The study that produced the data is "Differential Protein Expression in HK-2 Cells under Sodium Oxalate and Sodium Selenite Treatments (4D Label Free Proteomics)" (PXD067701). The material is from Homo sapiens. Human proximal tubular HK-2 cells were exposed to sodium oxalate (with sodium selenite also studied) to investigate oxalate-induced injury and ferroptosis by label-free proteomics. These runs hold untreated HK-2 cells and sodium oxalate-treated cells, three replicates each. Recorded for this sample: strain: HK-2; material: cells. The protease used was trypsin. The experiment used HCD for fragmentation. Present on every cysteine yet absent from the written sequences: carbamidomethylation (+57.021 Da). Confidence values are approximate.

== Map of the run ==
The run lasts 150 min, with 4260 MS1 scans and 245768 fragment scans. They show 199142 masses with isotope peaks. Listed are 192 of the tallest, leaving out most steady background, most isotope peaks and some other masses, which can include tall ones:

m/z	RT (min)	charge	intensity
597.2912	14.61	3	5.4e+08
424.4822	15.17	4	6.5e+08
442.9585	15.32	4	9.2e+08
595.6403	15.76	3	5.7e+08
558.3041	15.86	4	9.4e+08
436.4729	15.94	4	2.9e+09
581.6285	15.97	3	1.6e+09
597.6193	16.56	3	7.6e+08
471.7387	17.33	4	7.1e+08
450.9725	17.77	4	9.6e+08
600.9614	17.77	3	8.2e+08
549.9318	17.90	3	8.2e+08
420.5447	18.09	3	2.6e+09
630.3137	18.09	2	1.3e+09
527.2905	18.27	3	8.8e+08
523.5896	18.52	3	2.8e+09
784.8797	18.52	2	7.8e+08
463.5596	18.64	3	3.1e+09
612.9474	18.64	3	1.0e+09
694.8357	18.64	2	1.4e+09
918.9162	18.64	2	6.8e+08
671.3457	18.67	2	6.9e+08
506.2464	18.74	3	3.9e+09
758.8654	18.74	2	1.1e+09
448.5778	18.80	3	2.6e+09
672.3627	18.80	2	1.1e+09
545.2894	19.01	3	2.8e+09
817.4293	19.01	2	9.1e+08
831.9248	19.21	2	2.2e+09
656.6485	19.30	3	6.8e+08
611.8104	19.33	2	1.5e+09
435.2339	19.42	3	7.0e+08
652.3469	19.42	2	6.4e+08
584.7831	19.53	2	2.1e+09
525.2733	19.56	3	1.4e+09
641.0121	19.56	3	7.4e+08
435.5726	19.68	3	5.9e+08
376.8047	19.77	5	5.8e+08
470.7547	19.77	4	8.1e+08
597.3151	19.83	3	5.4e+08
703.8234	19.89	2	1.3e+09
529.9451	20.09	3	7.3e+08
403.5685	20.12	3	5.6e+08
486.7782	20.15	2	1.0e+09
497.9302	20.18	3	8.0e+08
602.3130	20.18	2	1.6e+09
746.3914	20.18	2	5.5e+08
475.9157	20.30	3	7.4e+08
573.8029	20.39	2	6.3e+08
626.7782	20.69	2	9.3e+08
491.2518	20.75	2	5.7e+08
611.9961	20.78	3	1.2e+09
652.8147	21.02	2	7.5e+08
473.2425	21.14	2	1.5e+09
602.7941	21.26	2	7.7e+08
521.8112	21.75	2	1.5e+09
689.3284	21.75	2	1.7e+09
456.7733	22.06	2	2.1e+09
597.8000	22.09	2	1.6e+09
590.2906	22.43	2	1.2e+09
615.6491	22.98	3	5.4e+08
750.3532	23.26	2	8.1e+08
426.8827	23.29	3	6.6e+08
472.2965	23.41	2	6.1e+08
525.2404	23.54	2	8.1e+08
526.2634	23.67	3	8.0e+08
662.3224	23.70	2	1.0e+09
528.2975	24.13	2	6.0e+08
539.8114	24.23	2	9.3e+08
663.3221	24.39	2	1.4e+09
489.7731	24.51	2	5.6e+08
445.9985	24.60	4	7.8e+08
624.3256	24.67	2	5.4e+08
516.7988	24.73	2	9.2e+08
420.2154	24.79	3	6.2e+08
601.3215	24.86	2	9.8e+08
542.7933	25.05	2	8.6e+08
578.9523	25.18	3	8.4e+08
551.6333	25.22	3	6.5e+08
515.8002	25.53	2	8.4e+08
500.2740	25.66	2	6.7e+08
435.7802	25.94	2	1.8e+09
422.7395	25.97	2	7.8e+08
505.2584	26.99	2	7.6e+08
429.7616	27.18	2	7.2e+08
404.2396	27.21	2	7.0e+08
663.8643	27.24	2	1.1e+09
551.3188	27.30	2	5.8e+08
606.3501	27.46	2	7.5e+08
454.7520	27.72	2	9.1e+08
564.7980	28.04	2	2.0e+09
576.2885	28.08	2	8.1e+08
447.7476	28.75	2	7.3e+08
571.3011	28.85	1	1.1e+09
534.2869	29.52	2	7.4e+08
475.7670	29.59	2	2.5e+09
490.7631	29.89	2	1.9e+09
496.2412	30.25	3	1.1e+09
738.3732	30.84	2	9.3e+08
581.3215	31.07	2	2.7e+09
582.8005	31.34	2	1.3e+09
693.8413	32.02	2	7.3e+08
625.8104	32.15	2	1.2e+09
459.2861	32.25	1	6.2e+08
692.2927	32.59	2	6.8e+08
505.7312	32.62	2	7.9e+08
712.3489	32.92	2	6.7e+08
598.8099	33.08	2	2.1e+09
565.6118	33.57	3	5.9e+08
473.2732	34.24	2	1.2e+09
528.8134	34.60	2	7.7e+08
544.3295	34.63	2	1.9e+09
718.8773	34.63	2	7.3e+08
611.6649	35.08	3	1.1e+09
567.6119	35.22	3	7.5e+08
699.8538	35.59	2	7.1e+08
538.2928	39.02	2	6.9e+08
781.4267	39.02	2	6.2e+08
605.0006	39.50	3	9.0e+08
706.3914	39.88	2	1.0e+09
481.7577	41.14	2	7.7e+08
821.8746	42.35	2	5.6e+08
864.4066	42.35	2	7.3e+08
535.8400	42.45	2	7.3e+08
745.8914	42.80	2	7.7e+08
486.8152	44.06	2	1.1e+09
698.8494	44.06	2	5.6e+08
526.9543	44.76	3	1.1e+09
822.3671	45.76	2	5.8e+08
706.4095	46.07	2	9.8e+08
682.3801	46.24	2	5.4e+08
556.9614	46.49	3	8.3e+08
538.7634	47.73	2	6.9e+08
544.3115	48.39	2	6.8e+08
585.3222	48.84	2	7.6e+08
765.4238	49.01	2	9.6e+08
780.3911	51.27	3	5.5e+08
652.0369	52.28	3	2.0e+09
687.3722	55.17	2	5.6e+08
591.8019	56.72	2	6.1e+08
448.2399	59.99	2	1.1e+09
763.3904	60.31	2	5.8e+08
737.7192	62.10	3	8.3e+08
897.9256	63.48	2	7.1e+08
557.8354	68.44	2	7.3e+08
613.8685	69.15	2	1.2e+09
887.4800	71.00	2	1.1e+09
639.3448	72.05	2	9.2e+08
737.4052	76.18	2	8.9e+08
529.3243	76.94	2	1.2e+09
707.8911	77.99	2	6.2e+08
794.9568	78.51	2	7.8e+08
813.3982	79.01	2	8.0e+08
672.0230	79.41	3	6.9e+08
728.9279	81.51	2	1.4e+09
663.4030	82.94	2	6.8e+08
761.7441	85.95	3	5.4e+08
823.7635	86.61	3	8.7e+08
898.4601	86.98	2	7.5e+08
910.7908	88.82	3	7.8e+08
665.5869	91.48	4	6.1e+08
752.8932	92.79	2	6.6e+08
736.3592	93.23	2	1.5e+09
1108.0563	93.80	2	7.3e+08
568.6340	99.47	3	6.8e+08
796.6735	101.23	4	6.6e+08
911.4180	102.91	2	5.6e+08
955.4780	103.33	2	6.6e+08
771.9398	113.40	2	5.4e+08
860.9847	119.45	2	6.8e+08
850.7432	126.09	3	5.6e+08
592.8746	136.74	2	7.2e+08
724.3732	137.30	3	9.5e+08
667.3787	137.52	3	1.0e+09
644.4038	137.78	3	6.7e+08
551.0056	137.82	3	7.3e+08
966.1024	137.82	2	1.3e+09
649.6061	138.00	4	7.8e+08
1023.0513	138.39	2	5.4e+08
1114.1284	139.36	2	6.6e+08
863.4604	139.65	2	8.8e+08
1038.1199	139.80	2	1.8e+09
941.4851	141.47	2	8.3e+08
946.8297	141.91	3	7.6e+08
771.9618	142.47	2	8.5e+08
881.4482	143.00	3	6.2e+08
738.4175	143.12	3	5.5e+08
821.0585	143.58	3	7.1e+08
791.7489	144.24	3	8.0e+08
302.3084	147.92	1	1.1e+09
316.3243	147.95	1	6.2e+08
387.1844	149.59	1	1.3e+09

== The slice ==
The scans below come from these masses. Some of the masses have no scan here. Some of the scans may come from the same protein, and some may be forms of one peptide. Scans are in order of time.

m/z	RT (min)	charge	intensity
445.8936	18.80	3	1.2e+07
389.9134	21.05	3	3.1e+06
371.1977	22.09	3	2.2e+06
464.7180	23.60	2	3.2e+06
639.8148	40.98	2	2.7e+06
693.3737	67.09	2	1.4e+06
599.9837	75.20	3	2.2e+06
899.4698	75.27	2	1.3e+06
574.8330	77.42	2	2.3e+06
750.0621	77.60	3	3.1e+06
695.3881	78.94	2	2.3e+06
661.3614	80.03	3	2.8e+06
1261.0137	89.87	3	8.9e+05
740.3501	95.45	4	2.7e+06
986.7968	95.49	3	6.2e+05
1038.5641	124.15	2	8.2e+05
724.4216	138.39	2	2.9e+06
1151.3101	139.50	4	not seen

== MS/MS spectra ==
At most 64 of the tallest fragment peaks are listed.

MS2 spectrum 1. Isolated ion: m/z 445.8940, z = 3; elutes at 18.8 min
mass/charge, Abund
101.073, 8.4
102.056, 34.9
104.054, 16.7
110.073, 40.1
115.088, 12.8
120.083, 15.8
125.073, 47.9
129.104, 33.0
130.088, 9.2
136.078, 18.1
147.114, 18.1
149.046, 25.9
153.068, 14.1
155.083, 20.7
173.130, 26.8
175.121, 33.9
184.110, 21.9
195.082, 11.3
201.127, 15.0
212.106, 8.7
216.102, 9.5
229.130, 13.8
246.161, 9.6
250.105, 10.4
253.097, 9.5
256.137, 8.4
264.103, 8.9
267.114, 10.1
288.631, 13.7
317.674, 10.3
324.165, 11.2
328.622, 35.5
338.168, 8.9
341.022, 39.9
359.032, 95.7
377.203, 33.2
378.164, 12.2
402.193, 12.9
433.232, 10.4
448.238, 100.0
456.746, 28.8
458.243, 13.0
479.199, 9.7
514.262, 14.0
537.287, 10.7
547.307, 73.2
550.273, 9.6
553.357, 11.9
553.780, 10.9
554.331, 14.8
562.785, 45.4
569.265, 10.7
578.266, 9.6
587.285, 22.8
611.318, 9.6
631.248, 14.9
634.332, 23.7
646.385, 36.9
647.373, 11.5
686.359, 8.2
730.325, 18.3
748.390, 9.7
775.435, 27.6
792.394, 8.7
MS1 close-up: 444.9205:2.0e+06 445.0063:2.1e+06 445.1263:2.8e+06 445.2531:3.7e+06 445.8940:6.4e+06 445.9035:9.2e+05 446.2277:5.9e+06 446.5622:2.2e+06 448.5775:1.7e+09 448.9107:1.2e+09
Explained peaks:
175.121  y1 +R
246.161  y2 +A
377.203  y3 +M
448.238  y4 +A
547.307  y5 +V
646.385  y6 +V
775.435  y7 +E
456.746  y8 2+ +H
514.262  y9 2+ +D
562.785  y10 2+ +P
611.318  y11 2+ +P
212.106  b2 +NP
229.130  y2-NH3
553.780  y10-H2O 2+
195.082  b2-NH3
184.110  a2
479.199  internal-PDHE
578.266  internal-PDHEV
102.056  Imm-E
104.054  Imm-M
110.073  Imm-H
Ranking:
1. NPPDHEVVAMAR (0.99)
Protein: Bromodomain-containing protein 4 (BRD4, O60885) (or a close relative)

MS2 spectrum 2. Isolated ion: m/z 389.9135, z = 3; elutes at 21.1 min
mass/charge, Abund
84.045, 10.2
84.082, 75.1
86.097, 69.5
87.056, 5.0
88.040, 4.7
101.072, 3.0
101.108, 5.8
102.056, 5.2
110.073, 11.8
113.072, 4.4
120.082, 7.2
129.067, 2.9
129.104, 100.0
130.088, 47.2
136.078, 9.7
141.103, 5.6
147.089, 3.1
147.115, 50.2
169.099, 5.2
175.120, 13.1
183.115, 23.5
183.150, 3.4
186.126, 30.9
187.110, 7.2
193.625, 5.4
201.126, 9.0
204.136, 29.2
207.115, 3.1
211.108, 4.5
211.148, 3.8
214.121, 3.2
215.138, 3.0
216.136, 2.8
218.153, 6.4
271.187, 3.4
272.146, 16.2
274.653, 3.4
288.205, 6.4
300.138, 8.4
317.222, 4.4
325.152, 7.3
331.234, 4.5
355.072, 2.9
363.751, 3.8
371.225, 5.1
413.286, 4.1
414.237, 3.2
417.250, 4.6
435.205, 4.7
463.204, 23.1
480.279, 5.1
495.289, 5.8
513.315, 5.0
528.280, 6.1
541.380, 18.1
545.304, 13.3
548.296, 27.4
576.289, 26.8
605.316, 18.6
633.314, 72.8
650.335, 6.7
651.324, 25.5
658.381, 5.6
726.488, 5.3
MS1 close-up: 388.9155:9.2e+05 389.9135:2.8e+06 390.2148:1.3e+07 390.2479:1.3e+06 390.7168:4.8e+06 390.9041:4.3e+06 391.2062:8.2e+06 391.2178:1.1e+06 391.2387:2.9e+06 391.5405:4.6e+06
Explained peaks:
147.115  y1 +K
218.153  y2 +A
331.234  y3 +I
541.380  y5 +PL
271.187  y5 2+
726.488  y7 +GK
363.751  y7 2+
413.286  y8 2+ +V
129.104  y1-H2O
130.088  y1-NH3
211.108  b2-H2O
325.152  b3-H2O
102.056  a1
201.126  a2
84.045  Imm-E-H2O
84.082  Imm-K-NH3
86.097  Imm-L/I
87.056  Imm-N
101.108  Imm-K
Ranking:
1. EVNVGKPLIAK (0.99)
Protein: Mucosa-associated lymphoid tissue lymphoma translocation protein 1 (MALT1, Q9UDY8)

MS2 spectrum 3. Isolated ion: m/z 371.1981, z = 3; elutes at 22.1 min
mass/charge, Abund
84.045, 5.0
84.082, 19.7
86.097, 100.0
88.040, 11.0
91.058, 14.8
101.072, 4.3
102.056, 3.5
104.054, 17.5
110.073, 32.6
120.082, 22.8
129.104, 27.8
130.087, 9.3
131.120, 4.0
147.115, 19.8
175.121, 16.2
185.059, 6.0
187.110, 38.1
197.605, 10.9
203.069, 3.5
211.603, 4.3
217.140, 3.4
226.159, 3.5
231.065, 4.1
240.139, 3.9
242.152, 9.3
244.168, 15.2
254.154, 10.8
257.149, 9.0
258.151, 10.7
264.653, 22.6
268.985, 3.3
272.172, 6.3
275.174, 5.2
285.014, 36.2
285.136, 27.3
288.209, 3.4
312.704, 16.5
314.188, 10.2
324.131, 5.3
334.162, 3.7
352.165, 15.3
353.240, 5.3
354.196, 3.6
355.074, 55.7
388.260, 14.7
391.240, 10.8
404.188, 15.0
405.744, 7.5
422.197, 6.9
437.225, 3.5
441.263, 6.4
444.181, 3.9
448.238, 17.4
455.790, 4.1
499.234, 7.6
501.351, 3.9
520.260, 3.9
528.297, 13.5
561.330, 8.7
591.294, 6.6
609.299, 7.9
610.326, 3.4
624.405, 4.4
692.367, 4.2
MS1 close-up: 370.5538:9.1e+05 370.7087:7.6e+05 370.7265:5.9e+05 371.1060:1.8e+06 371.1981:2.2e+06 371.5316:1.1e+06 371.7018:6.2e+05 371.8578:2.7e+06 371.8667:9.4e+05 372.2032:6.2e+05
Explained peaks:
175.121  y1 +R
272.172  y2 +P
624.405  y5 +PVR
312.704  y5 2+
405.744  y6 2+ +W
441.263  y7 2+ +A
231.065  b2 +DD
88.040  a1
203.069  a2
Ranking:
1. DDAWPVRPR (0.70)
Protein: NBAS subunit of NRZ tethering complex (NBAS, A2RRP1), if the peptide is right

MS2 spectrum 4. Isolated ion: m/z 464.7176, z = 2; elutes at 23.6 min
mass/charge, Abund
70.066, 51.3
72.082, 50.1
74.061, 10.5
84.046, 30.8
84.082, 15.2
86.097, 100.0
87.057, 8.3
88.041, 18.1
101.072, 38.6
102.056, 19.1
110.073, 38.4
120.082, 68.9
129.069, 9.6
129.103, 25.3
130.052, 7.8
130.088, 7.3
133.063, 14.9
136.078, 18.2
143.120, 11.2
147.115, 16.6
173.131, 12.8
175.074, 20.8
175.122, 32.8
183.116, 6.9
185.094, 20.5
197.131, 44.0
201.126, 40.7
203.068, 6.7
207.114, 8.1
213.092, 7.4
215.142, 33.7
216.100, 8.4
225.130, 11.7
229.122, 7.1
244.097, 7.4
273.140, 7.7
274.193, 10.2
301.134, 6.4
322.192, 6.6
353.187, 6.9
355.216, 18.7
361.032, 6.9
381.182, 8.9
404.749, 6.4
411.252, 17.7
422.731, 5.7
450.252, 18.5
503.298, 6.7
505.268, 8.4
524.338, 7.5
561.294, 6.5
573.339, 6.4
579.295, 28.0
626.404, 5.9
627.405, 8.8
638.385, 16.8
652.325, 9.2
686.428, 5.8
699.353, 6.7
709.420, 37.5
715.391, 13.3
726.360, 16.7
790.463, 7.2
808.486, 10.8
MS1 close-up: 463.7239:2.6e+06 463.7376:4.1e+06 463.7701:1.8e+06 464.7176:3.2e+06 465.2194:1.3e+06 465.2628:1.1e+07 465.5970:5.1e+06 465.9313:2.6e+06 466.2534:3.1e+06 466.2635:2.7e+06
Explained peaks:
175.122  y1 +R
322.192  y2 +F
450.252  y3 +Q
579.295  y4 +E
726.360  y5 +F
203.068  b2 +DS
88.041  a1
175.074  a2
84.046  Imm-E-H2O
101.072  Imm-Q
102.056  Imm-E
120.082  Imm-F
Ranking:
1. DSFEQFR (0.80)
Protein: Bromodomain-containing protein 4 (BRD4, O60885), if the peptide is right

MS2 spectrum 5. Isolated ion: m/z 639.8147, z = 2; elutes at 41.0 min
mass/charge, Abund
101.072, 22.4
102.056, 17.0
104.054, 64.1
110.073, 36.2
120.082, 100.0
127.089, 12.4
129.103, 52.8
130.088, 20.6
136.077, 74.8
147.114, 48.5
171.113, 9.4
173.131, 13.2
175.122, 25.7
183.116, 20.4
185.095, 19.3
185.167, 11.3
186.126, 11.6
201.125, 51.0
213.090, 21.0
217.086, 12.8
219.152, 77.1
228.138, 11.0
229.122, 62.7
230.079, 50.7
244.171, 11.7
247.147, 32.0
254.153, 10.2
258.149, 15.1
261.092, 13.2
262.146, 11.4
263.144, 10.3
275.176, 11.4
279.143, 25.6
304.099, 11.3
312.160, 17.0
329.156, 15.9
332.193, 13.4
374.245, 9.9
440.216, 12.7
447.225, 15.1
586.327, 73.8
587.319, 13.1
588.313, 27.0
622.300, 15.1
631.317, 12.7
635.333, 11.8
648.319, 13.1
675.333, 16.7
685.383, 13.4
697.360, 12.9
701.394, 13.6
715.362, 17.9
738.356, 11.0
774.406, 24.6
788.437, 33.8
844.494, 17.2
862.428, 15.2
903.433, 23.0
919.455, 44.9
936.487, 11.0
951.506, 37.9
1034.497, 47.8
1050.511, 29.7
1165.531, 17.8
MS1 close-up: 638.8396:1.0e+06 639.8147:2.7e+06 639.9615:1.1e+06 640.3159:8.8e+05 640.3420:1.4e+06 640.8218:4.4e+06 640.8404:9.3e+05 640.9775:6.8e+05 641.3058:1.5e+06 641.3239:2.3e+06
Explained peaks:
147.114  y1 +K
275.176  y2 +Q
374.245  y3 +V
586.327  y5 +PD
715.362  y6 +E
862.428  y7 +F
919.455  y8 +G
1050.511  y9 +M
1165.531  y10 +D
229.122  b2 +ID
129.103  y1-H2O
130.088  y1-NH3
258.149  y2-NH3
697.360  y6-H2O
201.125  a2
304.099  internal-DMG
312.160  internal-PDV
440.216  internal-PDVQ
101.072  Imm-Q
102.056  Imm-E
104.054  Imm-M
120.082  Imm-F
Ranking:
1. IDMGFEPDVQK (0.99)
Protein: Probable ATP-dependent RNA helicase DDX23 (DDX23, Q9BUQ8)

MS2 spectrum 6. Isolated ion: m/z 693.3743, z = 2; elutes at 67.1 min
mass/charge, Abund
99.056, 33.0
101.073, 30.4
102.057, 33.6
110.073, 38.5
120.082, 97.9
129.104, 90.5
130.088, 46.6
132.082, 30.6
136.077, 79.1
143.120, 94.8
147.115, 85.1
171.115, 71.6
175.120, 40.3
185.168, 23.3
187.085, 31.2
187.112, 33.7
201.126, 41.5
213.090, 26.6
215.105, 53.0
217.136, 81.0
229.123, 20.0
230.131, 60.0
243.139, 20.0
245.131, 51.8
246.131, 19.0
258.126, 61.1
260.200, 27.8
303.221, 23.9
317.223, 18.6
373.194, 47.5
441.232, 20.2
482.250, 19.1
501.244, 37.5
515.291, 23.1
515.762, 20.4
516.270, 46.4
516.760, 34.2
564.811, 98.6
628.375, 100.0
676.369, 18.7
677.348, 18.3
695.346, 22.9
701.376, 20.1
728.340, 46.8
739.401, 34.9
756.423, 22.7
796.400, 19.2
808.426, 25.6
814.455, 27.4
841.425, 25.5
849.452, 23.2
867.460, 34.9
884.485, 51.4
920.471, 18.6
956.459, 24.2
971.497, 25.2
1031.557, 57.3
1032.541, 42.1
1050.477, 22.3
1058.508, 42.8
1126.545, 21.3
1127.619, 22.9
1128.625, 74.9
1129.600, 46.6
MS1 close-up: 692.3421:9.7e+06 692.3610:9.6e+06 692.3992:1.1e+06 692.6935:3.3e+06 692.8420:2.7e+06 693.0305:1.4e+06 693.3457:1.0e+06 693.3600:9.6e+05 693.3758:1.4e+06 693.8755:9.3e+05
Explained peaks:
147.115  y1 +K
317.223  y3 +AV
628.375  y6 +PVD
756.423  y7 +Q
884.485  y8 +Q
1031.557  y9 +F
516.270  y9 2+
1128.625  y10 +P
564.811  y10 2+
258.126  b2 +AW
129.104  y1-H2O
130.088  y1-NH3
739.401  y7-NH3
867.460  y8-NH3
230.131  a2
101.073  Imm-Q
120.082  Imm-F
Ranking:
1. AWPFQQPVDAVK (0.99)
Protein: Bromodomain-containing protein 4 (BRD4, O60885)

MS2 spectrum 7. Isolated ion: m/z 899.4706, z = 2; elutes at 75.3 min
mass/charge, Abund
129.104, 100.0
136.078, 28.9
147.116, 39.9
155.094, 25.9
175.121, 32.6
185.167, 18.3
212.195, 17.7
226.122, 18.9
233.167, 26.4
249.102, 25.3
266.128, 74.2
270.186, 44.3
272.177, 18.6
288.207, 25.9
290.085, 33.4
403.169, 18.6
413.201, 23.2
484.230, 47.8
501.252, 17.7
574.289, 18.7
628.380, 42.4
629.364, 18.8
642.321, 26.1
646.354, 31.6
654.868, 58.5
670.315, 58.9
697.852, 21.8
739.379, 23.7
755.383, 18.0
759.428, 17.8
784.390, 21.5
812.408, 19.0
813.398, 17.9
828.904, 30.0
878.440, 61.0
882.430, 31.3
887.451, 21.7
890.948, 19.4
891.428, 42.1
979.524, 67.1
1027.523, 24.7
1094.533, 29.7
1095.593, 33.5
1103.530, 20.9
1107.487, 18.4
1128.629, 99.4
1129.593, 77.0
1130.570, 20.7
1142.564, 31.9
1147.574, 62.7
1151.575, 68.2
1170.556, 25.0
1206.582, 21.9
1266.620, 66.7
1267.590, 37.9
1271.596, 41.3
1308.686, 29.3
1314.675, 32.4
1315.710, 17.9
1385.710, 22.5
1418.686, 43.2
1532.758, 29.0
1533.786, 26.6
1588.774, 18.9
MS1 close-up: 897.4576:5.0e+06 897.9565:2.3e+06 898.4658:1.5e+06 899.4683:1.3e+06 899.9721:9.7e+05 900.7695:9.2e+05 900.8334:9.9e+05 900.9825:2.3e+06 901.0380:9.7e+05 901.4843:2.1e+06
Explained peaks:
1314.675  y11
1385.710  y12 +A
266.128  b2 +HQ
413.201  b3 +F
484.230  b4 +A
670.315  b5 +W
1170.556  b9
1267.590  b10 +P
129.104  y1-H2O
249.102  b2-NH3
642.321  a5
1142.564  a9
890.948  prec-NH3 2+
Ranking:
1. HQFAWPFQQPVDAVK (0.90)
Protein: Bromodomain-containing protein 4 (BRD4, O60885)

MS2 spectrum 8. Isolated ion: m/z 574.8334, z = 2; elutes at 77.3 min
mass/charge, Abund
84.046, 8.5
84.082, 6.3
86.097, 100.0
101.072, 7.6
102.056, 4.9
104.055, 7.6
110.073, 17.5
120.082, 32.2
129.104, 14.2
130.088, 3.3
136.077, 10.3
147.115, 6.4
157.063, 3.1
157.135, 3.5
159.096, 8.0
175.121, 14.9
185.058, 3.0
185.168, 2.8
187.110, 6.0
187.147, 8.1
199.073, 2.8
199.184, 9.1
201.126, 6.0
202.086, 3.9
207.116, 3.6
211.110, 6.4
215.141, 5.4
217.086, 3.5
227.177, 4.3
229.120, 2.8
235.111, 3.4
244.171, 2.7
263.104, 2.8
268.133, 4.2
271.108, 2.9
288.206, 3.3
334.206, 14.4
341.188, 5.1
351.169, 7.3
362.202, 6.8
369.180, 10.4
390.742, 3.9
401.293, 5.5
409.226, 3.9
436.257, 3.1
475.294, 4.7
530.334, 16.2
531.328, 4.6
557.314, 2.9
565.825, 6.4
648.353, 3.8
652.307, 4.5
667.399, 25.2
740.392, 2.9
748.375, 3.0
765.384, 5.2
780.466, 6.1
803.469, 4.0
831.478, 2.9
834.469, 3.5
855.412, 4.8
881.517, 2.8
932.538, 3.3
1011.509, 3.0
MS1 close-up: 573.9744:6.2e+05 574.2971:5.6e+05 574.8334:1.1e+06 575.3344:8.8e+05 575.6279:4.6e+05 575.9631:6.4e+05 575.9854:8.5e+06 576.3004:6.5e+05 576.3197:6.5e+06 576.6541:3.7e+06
Explained peaks: none
Ranking: not identified

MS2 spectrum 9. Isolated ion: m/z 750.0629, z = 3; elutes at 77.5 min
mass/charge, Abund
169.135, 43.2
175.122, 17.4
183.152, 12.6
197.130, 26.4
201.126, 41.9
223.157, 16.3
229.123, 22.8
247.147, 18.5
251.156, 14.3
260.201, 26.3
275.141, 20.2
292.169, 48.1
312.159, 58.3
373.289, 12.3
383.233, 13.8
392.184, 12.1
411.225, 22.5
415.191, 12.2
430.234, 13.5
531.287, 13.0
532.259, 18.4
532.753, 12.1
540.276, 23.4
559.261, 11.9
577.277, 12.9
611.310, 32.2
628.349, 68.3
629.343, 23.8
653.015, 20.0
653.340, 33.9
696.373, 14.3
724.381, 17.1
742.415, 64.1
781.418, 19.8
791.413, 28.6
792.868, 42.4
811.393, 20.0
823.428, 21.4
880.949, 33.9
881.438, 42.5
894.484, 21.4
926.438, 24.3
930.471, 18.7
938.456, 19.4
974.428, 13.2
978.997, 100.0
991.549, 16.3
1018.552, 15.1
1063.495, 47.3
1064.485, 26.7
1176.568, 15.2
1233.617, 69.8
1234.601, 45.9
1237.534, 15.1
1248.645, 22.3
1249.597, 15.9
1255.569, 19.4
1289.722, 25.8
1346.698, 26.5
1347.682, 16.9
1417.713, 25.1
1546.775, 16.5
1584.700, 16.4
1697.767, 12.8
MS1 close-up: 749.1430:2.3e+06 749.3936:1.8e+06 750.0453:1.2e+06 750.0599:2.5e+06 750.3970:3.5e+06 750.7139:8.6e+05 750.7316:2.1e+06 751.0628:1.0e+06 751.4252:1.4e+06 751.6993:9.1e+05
Explained peaks:
260.201  y2 +IK
373.289  y3 +I
811.393  y6 +YCD
926.438  y7 +D
1063.495  y8 +H
532.259  y8 2+
1176.568  y9 +L
1233.617  y10 +G
1346.698  y11 +L
1417.713  y12 +A
1546.775  y13 +E
823.428  y14 2+ +V
880.949  y15 2+ +D
930.471  y16 2+ +V
978.997  y17 2+ +P
292.169  b2 +YK
938.456  b16 2+
275.141  b2-NH3
653.340  b12-NH3 2+
312.159  internal-PVD
411.225  internal-PVDV
611.310  internal-PVDVEA
Ranking:
1. YKPVDVEALGLHDYCDIIK (0.99)
Protein: Bromodomain-containing protein 4 (BRD4, O60885)

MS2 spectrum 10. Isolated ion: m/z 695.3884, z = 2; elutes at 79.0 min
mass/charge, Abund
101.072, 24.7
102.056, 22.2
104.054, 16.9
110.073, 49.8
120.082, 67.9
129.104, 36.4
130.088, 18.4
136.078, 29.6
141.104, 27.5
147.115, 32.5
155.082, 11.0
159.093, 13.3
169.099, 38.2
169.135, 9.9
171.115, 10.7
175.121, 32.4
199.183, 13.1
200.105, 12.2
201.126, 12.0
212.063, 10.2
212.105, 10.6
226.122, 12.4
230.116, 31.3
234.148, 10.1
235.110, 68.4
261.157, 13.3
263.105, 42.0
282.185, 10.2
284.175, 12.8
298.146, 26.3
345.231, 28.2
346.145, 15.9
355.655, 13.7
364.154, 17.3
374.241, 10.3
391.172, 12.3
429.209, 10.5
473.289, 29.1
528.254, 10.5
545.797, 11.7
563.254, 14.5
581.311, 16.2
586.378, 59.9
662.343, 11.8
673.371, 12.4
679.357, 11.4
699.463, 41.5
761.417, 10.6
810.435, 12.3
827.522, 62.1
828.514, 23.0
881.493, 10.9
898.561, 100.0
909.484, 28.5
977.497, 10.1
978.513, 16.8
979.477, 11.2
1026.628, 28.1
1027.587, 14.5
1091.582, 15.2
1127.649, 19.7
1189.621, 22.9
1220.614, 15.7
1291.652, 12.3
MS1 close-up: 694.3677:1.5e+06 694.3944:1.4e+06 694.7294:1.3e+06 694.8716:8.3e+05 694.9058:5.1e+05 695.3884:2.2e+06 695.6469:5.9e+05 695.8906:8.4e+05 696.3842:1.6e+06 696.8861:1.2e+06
Explained peaks:
175.121  y1 +R
345.231  y3 +GL
473.289  y4 +Q
586.378  y5 +L
699.463  y6 +I
827.522  y7 +Q
898.561  y8 +A
1026.628  y9 +Q
263.105  b2 +DF
364.154  b3 +T
563.254  b5 +QA
346.145  b3-H2O
235.110  a2
171.115  internal-GL
200.105  internal-QA
212.105  internal-TQ-H2O
230.116  internal-TQ
101.072  Imm-Q
120.082  Imm-F
Ranking:
1. DFTQAQILQGLR (0.99)
Protein: NBAS subunit of NRZ tethering complex (NBAS, A2RRP1)

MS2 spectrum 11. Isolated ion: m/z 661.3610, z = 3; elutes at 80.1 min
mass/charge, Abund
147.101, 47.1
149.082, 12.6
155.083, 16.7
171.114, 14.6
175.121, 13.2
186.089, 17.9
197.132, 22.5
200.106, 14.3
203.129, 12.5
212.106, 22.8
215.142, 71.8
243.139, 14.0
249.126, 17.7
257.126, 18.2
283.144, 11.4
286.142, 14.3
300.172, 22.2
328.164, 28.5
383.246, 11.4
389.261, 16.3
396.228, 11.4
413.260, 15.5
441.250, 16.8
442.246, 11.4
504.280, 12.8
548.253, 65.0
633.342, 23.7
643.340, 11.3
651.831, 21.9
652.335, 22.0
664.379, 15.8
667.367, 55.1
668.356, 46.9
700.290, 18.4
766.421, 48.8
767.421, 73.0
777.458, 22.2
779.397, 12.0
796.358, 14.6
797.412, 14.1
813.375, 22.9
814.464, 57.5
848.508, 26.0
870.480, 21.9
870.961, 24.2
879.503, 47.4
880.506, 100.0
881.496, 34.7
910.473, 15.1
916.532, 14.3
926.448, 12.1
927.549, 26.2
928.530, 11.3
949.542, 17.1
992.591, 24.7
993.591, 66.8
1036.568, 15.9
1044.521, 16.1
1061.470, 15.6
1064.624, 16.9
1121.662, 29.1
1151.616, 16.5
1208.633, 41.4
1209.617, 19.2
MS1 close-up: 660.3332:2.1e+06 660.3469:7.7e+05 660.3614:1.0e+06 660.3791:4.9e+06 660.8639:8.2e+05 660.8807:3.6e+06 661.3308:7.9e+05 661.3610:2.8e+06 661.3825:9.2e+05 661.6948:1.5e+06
Explained peaks:
383.246  y3 +HVK
814.464  y7
927.549  y8 +I
813.375  b8
796.358  b8-NH3
215.142  a2
Ranking:
1. EIPNGNTSELIFNAVHVK (0.60)
Protein: Mucosa-associated lymphoid tissue lymphoma translocation protein 1 (MALT1, Q9UDY8), if the peptide is right

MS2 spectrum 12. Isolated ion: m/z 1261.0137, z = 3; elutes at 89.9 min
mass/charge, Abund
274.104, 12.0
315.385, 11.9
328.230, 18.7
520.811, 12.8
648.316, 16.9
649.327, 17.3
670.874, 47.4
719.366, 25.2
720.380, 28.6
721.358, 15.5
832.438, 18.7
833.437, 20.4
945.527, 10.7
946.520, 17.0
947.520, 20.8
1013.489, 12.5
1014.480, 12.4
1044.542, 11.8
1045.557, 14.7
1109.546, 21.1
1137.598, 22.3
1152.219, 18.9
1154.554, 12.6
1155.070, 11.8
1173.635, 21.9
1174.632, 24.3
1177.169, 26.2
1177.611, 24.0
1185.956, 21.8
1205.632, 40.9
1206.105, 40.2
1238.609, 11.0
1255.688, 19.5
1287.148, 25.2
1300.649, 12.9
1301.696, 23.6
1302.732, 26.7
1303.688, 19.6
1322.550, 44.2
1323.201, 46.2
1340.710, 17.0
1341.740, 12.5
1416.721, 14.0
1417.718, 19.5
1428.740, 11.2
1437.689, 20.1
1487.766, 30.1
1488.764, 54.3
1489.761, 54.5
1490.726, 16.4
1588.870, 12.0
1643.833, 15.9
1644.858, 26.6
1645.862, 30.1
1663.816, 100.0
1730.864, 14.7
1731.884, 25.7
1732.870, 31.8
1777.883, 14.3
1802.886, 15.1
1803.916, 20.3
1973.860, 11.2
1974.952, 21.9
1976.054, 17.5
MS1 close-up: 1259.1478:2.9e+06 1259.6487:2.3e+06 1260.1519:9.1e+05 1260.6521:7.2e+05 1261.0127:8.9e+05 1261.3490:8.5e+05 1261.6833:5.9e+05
Explained peaks:
520.811  y10 2+
1340.710  y13 +VSN
670.874  y13 2+
1205.632  y23 2+
1287.148  y24 2+ +Y
1777.883  y33 2+
1428.740  b13
1803.916  b34 2+
1137.598  y11-NH3
719.366  y14-H2O 2+
1155.070  b21-NH3 2+
Ranking:
1. LITKPQNLNDAYGPPSNFLEIDVSNPQTVGVGR(me)GR (0.30)
Protein: Sorting nexin-3 (SNX3, O60493), if the peptide is right

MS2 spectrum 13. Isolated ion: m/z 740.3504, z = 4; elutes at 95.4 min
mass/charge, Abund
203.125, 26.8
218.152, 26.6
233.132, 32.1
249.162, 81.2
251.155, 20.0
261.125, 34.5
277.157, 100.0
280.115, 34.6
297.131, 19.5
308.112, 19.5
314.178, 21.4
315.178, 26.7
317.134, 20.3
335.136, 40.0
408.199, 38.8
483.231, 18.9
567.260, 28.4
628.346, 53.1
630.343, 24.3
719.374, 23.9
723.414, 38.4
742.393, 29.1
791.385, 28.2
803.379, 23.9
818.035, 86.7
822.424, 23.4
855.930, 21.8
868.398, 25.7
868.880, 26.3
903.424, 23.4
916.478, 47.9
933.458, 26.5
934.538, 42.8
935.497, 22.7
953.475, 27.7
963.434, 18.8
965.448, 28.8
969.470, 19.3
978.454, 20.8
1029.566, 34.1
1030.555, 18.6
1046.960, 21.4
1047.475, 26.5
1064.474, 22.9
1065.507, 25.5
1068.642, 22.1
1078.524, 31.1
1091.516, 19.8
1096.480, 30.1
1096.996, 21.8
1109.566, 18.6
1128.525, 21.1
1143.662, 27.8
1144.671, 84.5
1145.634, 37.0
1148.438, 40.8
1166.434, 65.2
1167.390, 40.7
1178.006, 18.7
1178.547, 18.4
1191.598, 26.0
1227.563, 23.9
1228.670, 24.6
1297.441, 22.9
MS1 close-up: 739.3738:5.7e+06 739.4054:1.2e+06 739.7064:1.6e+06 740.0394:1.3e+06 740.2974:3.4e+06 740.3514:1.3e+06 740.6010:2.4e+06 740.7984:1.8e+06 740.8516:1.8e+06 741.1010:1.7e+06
Explained peaks:
567.260  y4
803.379  y6 +HV
963.434  y7 +C
1046.960  y16 2+
1096.480  y17 2+ +V
1178.006  y18 2+ +Y
818.035  y19 3+ +P
277.157  b2 +LY
408.199  b3 +M
249.162  a2
Ranking:
1. LYMVPYVDLEHQGTYWCHVYNDR (0.90)
Protein: Mucosa-associated lymphoid tissue lymphoma translocation protein 1 (MALT1, Q9UDY8)

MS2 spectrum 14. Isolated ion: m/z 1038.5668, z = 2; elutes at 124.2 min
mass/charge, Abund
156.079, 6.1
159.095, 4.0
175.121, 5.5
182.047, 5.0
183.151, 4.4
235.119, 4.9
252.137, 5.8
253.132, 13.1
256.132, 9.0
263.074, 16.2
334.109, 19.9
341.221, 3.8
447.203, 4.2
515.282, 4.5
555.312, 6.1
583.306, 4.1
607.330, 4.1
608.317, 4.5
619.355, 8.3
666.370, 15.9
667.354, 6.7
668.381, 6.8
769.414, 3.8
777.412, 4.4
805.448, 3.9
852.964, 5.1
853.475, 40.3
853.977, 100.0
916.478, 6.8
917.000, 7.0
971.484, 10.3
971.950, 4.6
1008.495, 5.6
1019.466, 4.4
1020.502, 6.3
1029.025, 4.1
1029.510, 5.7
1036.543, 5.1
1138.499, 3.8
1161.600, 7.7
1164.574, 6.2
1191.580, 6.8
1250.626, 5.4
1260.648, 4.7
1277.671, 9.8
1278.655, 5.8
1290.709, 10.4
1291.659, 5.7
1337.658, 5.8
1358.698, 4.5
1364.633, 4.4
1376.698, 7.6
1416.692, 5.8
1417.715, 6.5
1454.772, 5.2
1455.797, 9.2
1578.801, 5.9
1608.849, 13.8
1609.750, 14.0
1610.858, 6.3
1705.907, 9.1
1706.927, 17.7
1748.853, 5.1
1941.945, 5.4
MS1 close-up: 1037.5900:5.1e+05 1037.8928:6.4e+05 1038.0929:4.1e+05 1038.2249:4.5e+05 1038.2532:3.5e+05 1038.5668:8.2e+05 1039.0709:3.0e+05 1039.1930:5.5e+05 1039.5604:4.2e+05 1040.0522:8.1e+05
Explained peaks:
156.079  y1 +H
253.132  y2 +P
607.330  y6
777.412  y8 +AV
1036.543  y10 +CV
1164.574  y11 +Q
1277.671  y12 +L
916.478  y18 2+
235.119  y2-H2O
1260.648  y12-NH3
1358.698  y13-H2O
Ranking:
1. LMPGSTLVLQCVAVGSPIPH (0.70)
Protein: Mucosa-associated lymphoid tissue lymphoma translocation protein 1 (MALT1, Q9UDY8), if the peptide is right

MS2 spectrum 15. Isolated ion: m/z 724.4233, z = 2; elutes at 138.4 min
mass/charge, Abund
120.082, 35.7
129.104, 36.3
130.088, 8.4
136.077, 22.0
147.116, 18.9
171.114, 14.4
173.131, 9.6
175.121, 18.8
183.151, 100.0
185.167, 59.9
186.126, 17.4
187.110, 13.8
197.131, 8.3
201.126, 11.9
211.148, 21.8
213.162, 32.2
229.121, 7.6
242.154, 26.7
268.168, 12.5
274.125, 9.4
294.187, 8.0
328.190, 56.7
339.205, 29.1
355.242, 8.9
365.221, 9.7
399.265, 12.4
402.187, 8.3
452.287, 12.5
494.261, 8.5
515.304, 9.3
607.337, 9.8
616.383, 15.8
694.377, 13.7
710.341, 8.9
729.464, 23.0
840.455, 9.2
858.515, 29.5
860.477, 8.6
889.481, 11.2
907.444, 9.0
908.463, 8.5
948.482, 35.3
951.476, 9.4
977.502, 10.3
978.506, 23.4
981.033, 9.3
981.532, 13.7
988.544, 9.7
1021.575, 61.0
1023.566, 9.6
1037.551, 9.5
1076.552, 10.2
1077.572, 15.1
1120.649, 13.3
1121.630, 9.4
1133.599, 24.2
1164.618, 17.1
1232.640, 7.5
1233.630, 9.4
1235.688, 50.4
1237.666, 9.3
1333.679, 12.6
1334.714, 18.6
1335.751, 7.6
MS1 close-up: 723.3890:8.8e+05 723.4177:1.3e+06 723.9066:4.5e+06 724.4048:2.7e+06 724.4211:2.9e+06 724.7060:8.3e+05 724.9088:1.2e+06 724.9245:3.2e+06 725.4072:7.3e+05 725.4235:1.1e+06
Explained peaks:
175.121  y1 +R
616.383  y5
729.464  y6 +L
858.515  y7 +E
1021.575  y8 +Y
1120.649  y9 +V
1235.688  y10 +D
213.162  b2 +LV
328.190  b3 +D
185.167  a2
136.077  Imm-Y
Ranking:
1. LVDVYELTNLLR (0.99)
Protein: Mucosa-associated lymphoid tissue lymphoma translocation protein 1 (MALT1, Q9UDY8)

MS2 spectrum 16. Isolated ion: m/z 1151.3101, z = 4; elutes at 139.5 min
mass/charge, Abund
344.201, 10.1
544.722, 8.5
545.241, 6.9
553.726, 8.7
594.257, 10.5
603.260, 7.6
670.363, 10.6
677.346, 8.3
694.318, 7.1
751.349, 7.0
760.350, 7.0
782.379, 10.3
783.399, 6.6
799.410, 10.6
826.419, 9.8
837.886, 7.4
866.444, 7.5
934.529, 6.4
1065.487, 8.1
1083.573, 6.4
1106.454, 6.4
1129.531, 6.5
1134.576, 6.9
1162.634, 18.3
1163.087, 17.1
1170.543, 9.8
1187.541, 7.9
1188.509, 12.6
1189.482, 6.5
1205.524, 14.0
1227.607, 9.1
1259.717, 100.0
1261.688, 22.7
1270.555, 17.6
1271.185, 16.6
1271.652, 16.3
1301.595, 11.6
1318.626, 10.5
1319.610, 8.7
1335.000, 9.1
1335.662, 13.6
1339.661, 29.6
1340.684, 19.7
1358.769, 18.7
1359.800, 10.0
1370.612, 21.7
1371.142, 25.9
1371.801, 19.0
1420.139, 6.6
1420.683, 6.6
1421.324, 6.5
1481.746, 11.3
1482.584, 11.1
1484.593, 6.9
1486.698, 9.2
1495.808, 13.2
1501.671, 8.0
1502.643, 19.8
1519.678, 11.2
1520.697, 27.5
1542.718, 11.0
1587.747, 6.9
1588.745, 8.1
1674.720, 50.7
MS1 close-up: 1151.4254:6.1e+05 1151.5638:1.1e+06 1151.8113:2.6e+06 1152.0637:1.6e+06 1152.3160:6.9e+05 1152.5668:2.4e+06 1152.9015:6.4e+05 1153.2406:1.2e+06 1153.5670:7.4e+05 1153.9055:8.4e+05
Explained peaks:
934.529  y8
1162.634  y10 +VE
1259.717  y11 +P
1358.769  y12 +V
1495.808  y13 +H
1083.573  y18 2+
1106.454  b9
553.726  b9 2+
1205.524  b10 +V
603.260  b10 2+
1519.678  b13 +ISN
760.350  b13 2+
1301.595  b34 3+
544.722  b9-H2O 2+
1188.509  b10-NH3
594.257  b10-H2O 2+
694.318  b12-H2O 2+
1501.671  b13-H2O
1502.643  b13-NH3
751.349  b13-H2O 2+
344.201  internal-PFV
Ranking:
1. QGCHPFYESVISNPFVAESEGTYDTYQHVPVESFAEVLLR (0.60)
Protein: NBAS subunit of NRZ tethering complex (NBAS, A2RRP1), if the peptide is right

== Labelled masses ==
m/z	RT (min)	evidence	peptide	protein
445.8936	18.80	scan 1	NPPDHEVVAMAR	BRD4 (or a close relative)
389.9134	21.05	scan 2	EVNVGKPLIAK	MALT1
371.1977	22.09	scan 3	DDAWPVRPR (uncertain)	NBAS, if the peptide is right
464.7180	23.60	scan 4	DSFEQFR (uncertain)	BRD4, if the peptide is right
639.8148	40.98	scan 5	IDMGFEPDVQK	DDX23
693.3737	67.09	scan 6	AWPFQQPVDAVK	BRD4
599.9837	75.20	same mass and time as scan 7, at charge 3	HQFAWPFQQPVDAVK	BRD4
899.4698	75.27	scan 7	HQFAWPFQQPVDAVK	BRD4
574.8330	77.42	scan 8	not assigned	-
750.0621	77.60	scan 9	YKPVDVEALGLHDYCDIIK	BRD4
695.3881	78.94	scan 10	DFTQAQILQGLR	NBAS
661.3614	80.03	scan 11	EIPNGNTSELIFNAVHVK (uncertain)	MALT1, if the peptide is right
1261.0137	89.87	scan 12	LITKPQNLNDAYGPPSNFLEIDVSNPQTVGVGR(me)GR (only a guess)	SNX3, if the peptide is right
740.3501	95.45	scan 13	LYMVPYVDLEHQGTYWCHVYNDR	MALT1
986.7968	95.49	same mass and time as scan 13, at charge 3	LYMVPYVDLEHQGTYWCHVYNDR	MALT1
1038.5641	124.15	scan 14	LMPGSTLVLQCVAVGSPIPH (uncertain)	MALT1, if the peptide is right
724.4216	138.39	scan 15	LVDVYELTNLLR	MALT1
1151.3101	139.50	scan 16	QGCHPFYESVISNPFVAESEGTYDTYQHVPVESFAEVLLR (uncertain)	NBAS, if the peptide is right

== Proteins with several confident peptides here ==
- Scans 1, 6, 7 and 9: 4 peptides of Bromodomain-containing protein 4 (BRD4, O60885). These scans cover residues 77-91, 377-395 and 433-444 of its 1362 residues. 1 of the peptides could also come from a close relative. Scan 4 may belong here too.
- Scans 2, 13 and 15: 3 peptides of Mucosa-associated lymphoid tissue lymphoma translocation protein 1 (MALT1, Q9UDY8). These scans cover residues 274-296, 363-374 and 704-714 of its 824 residues. Scans 11 and 14 may belong here too.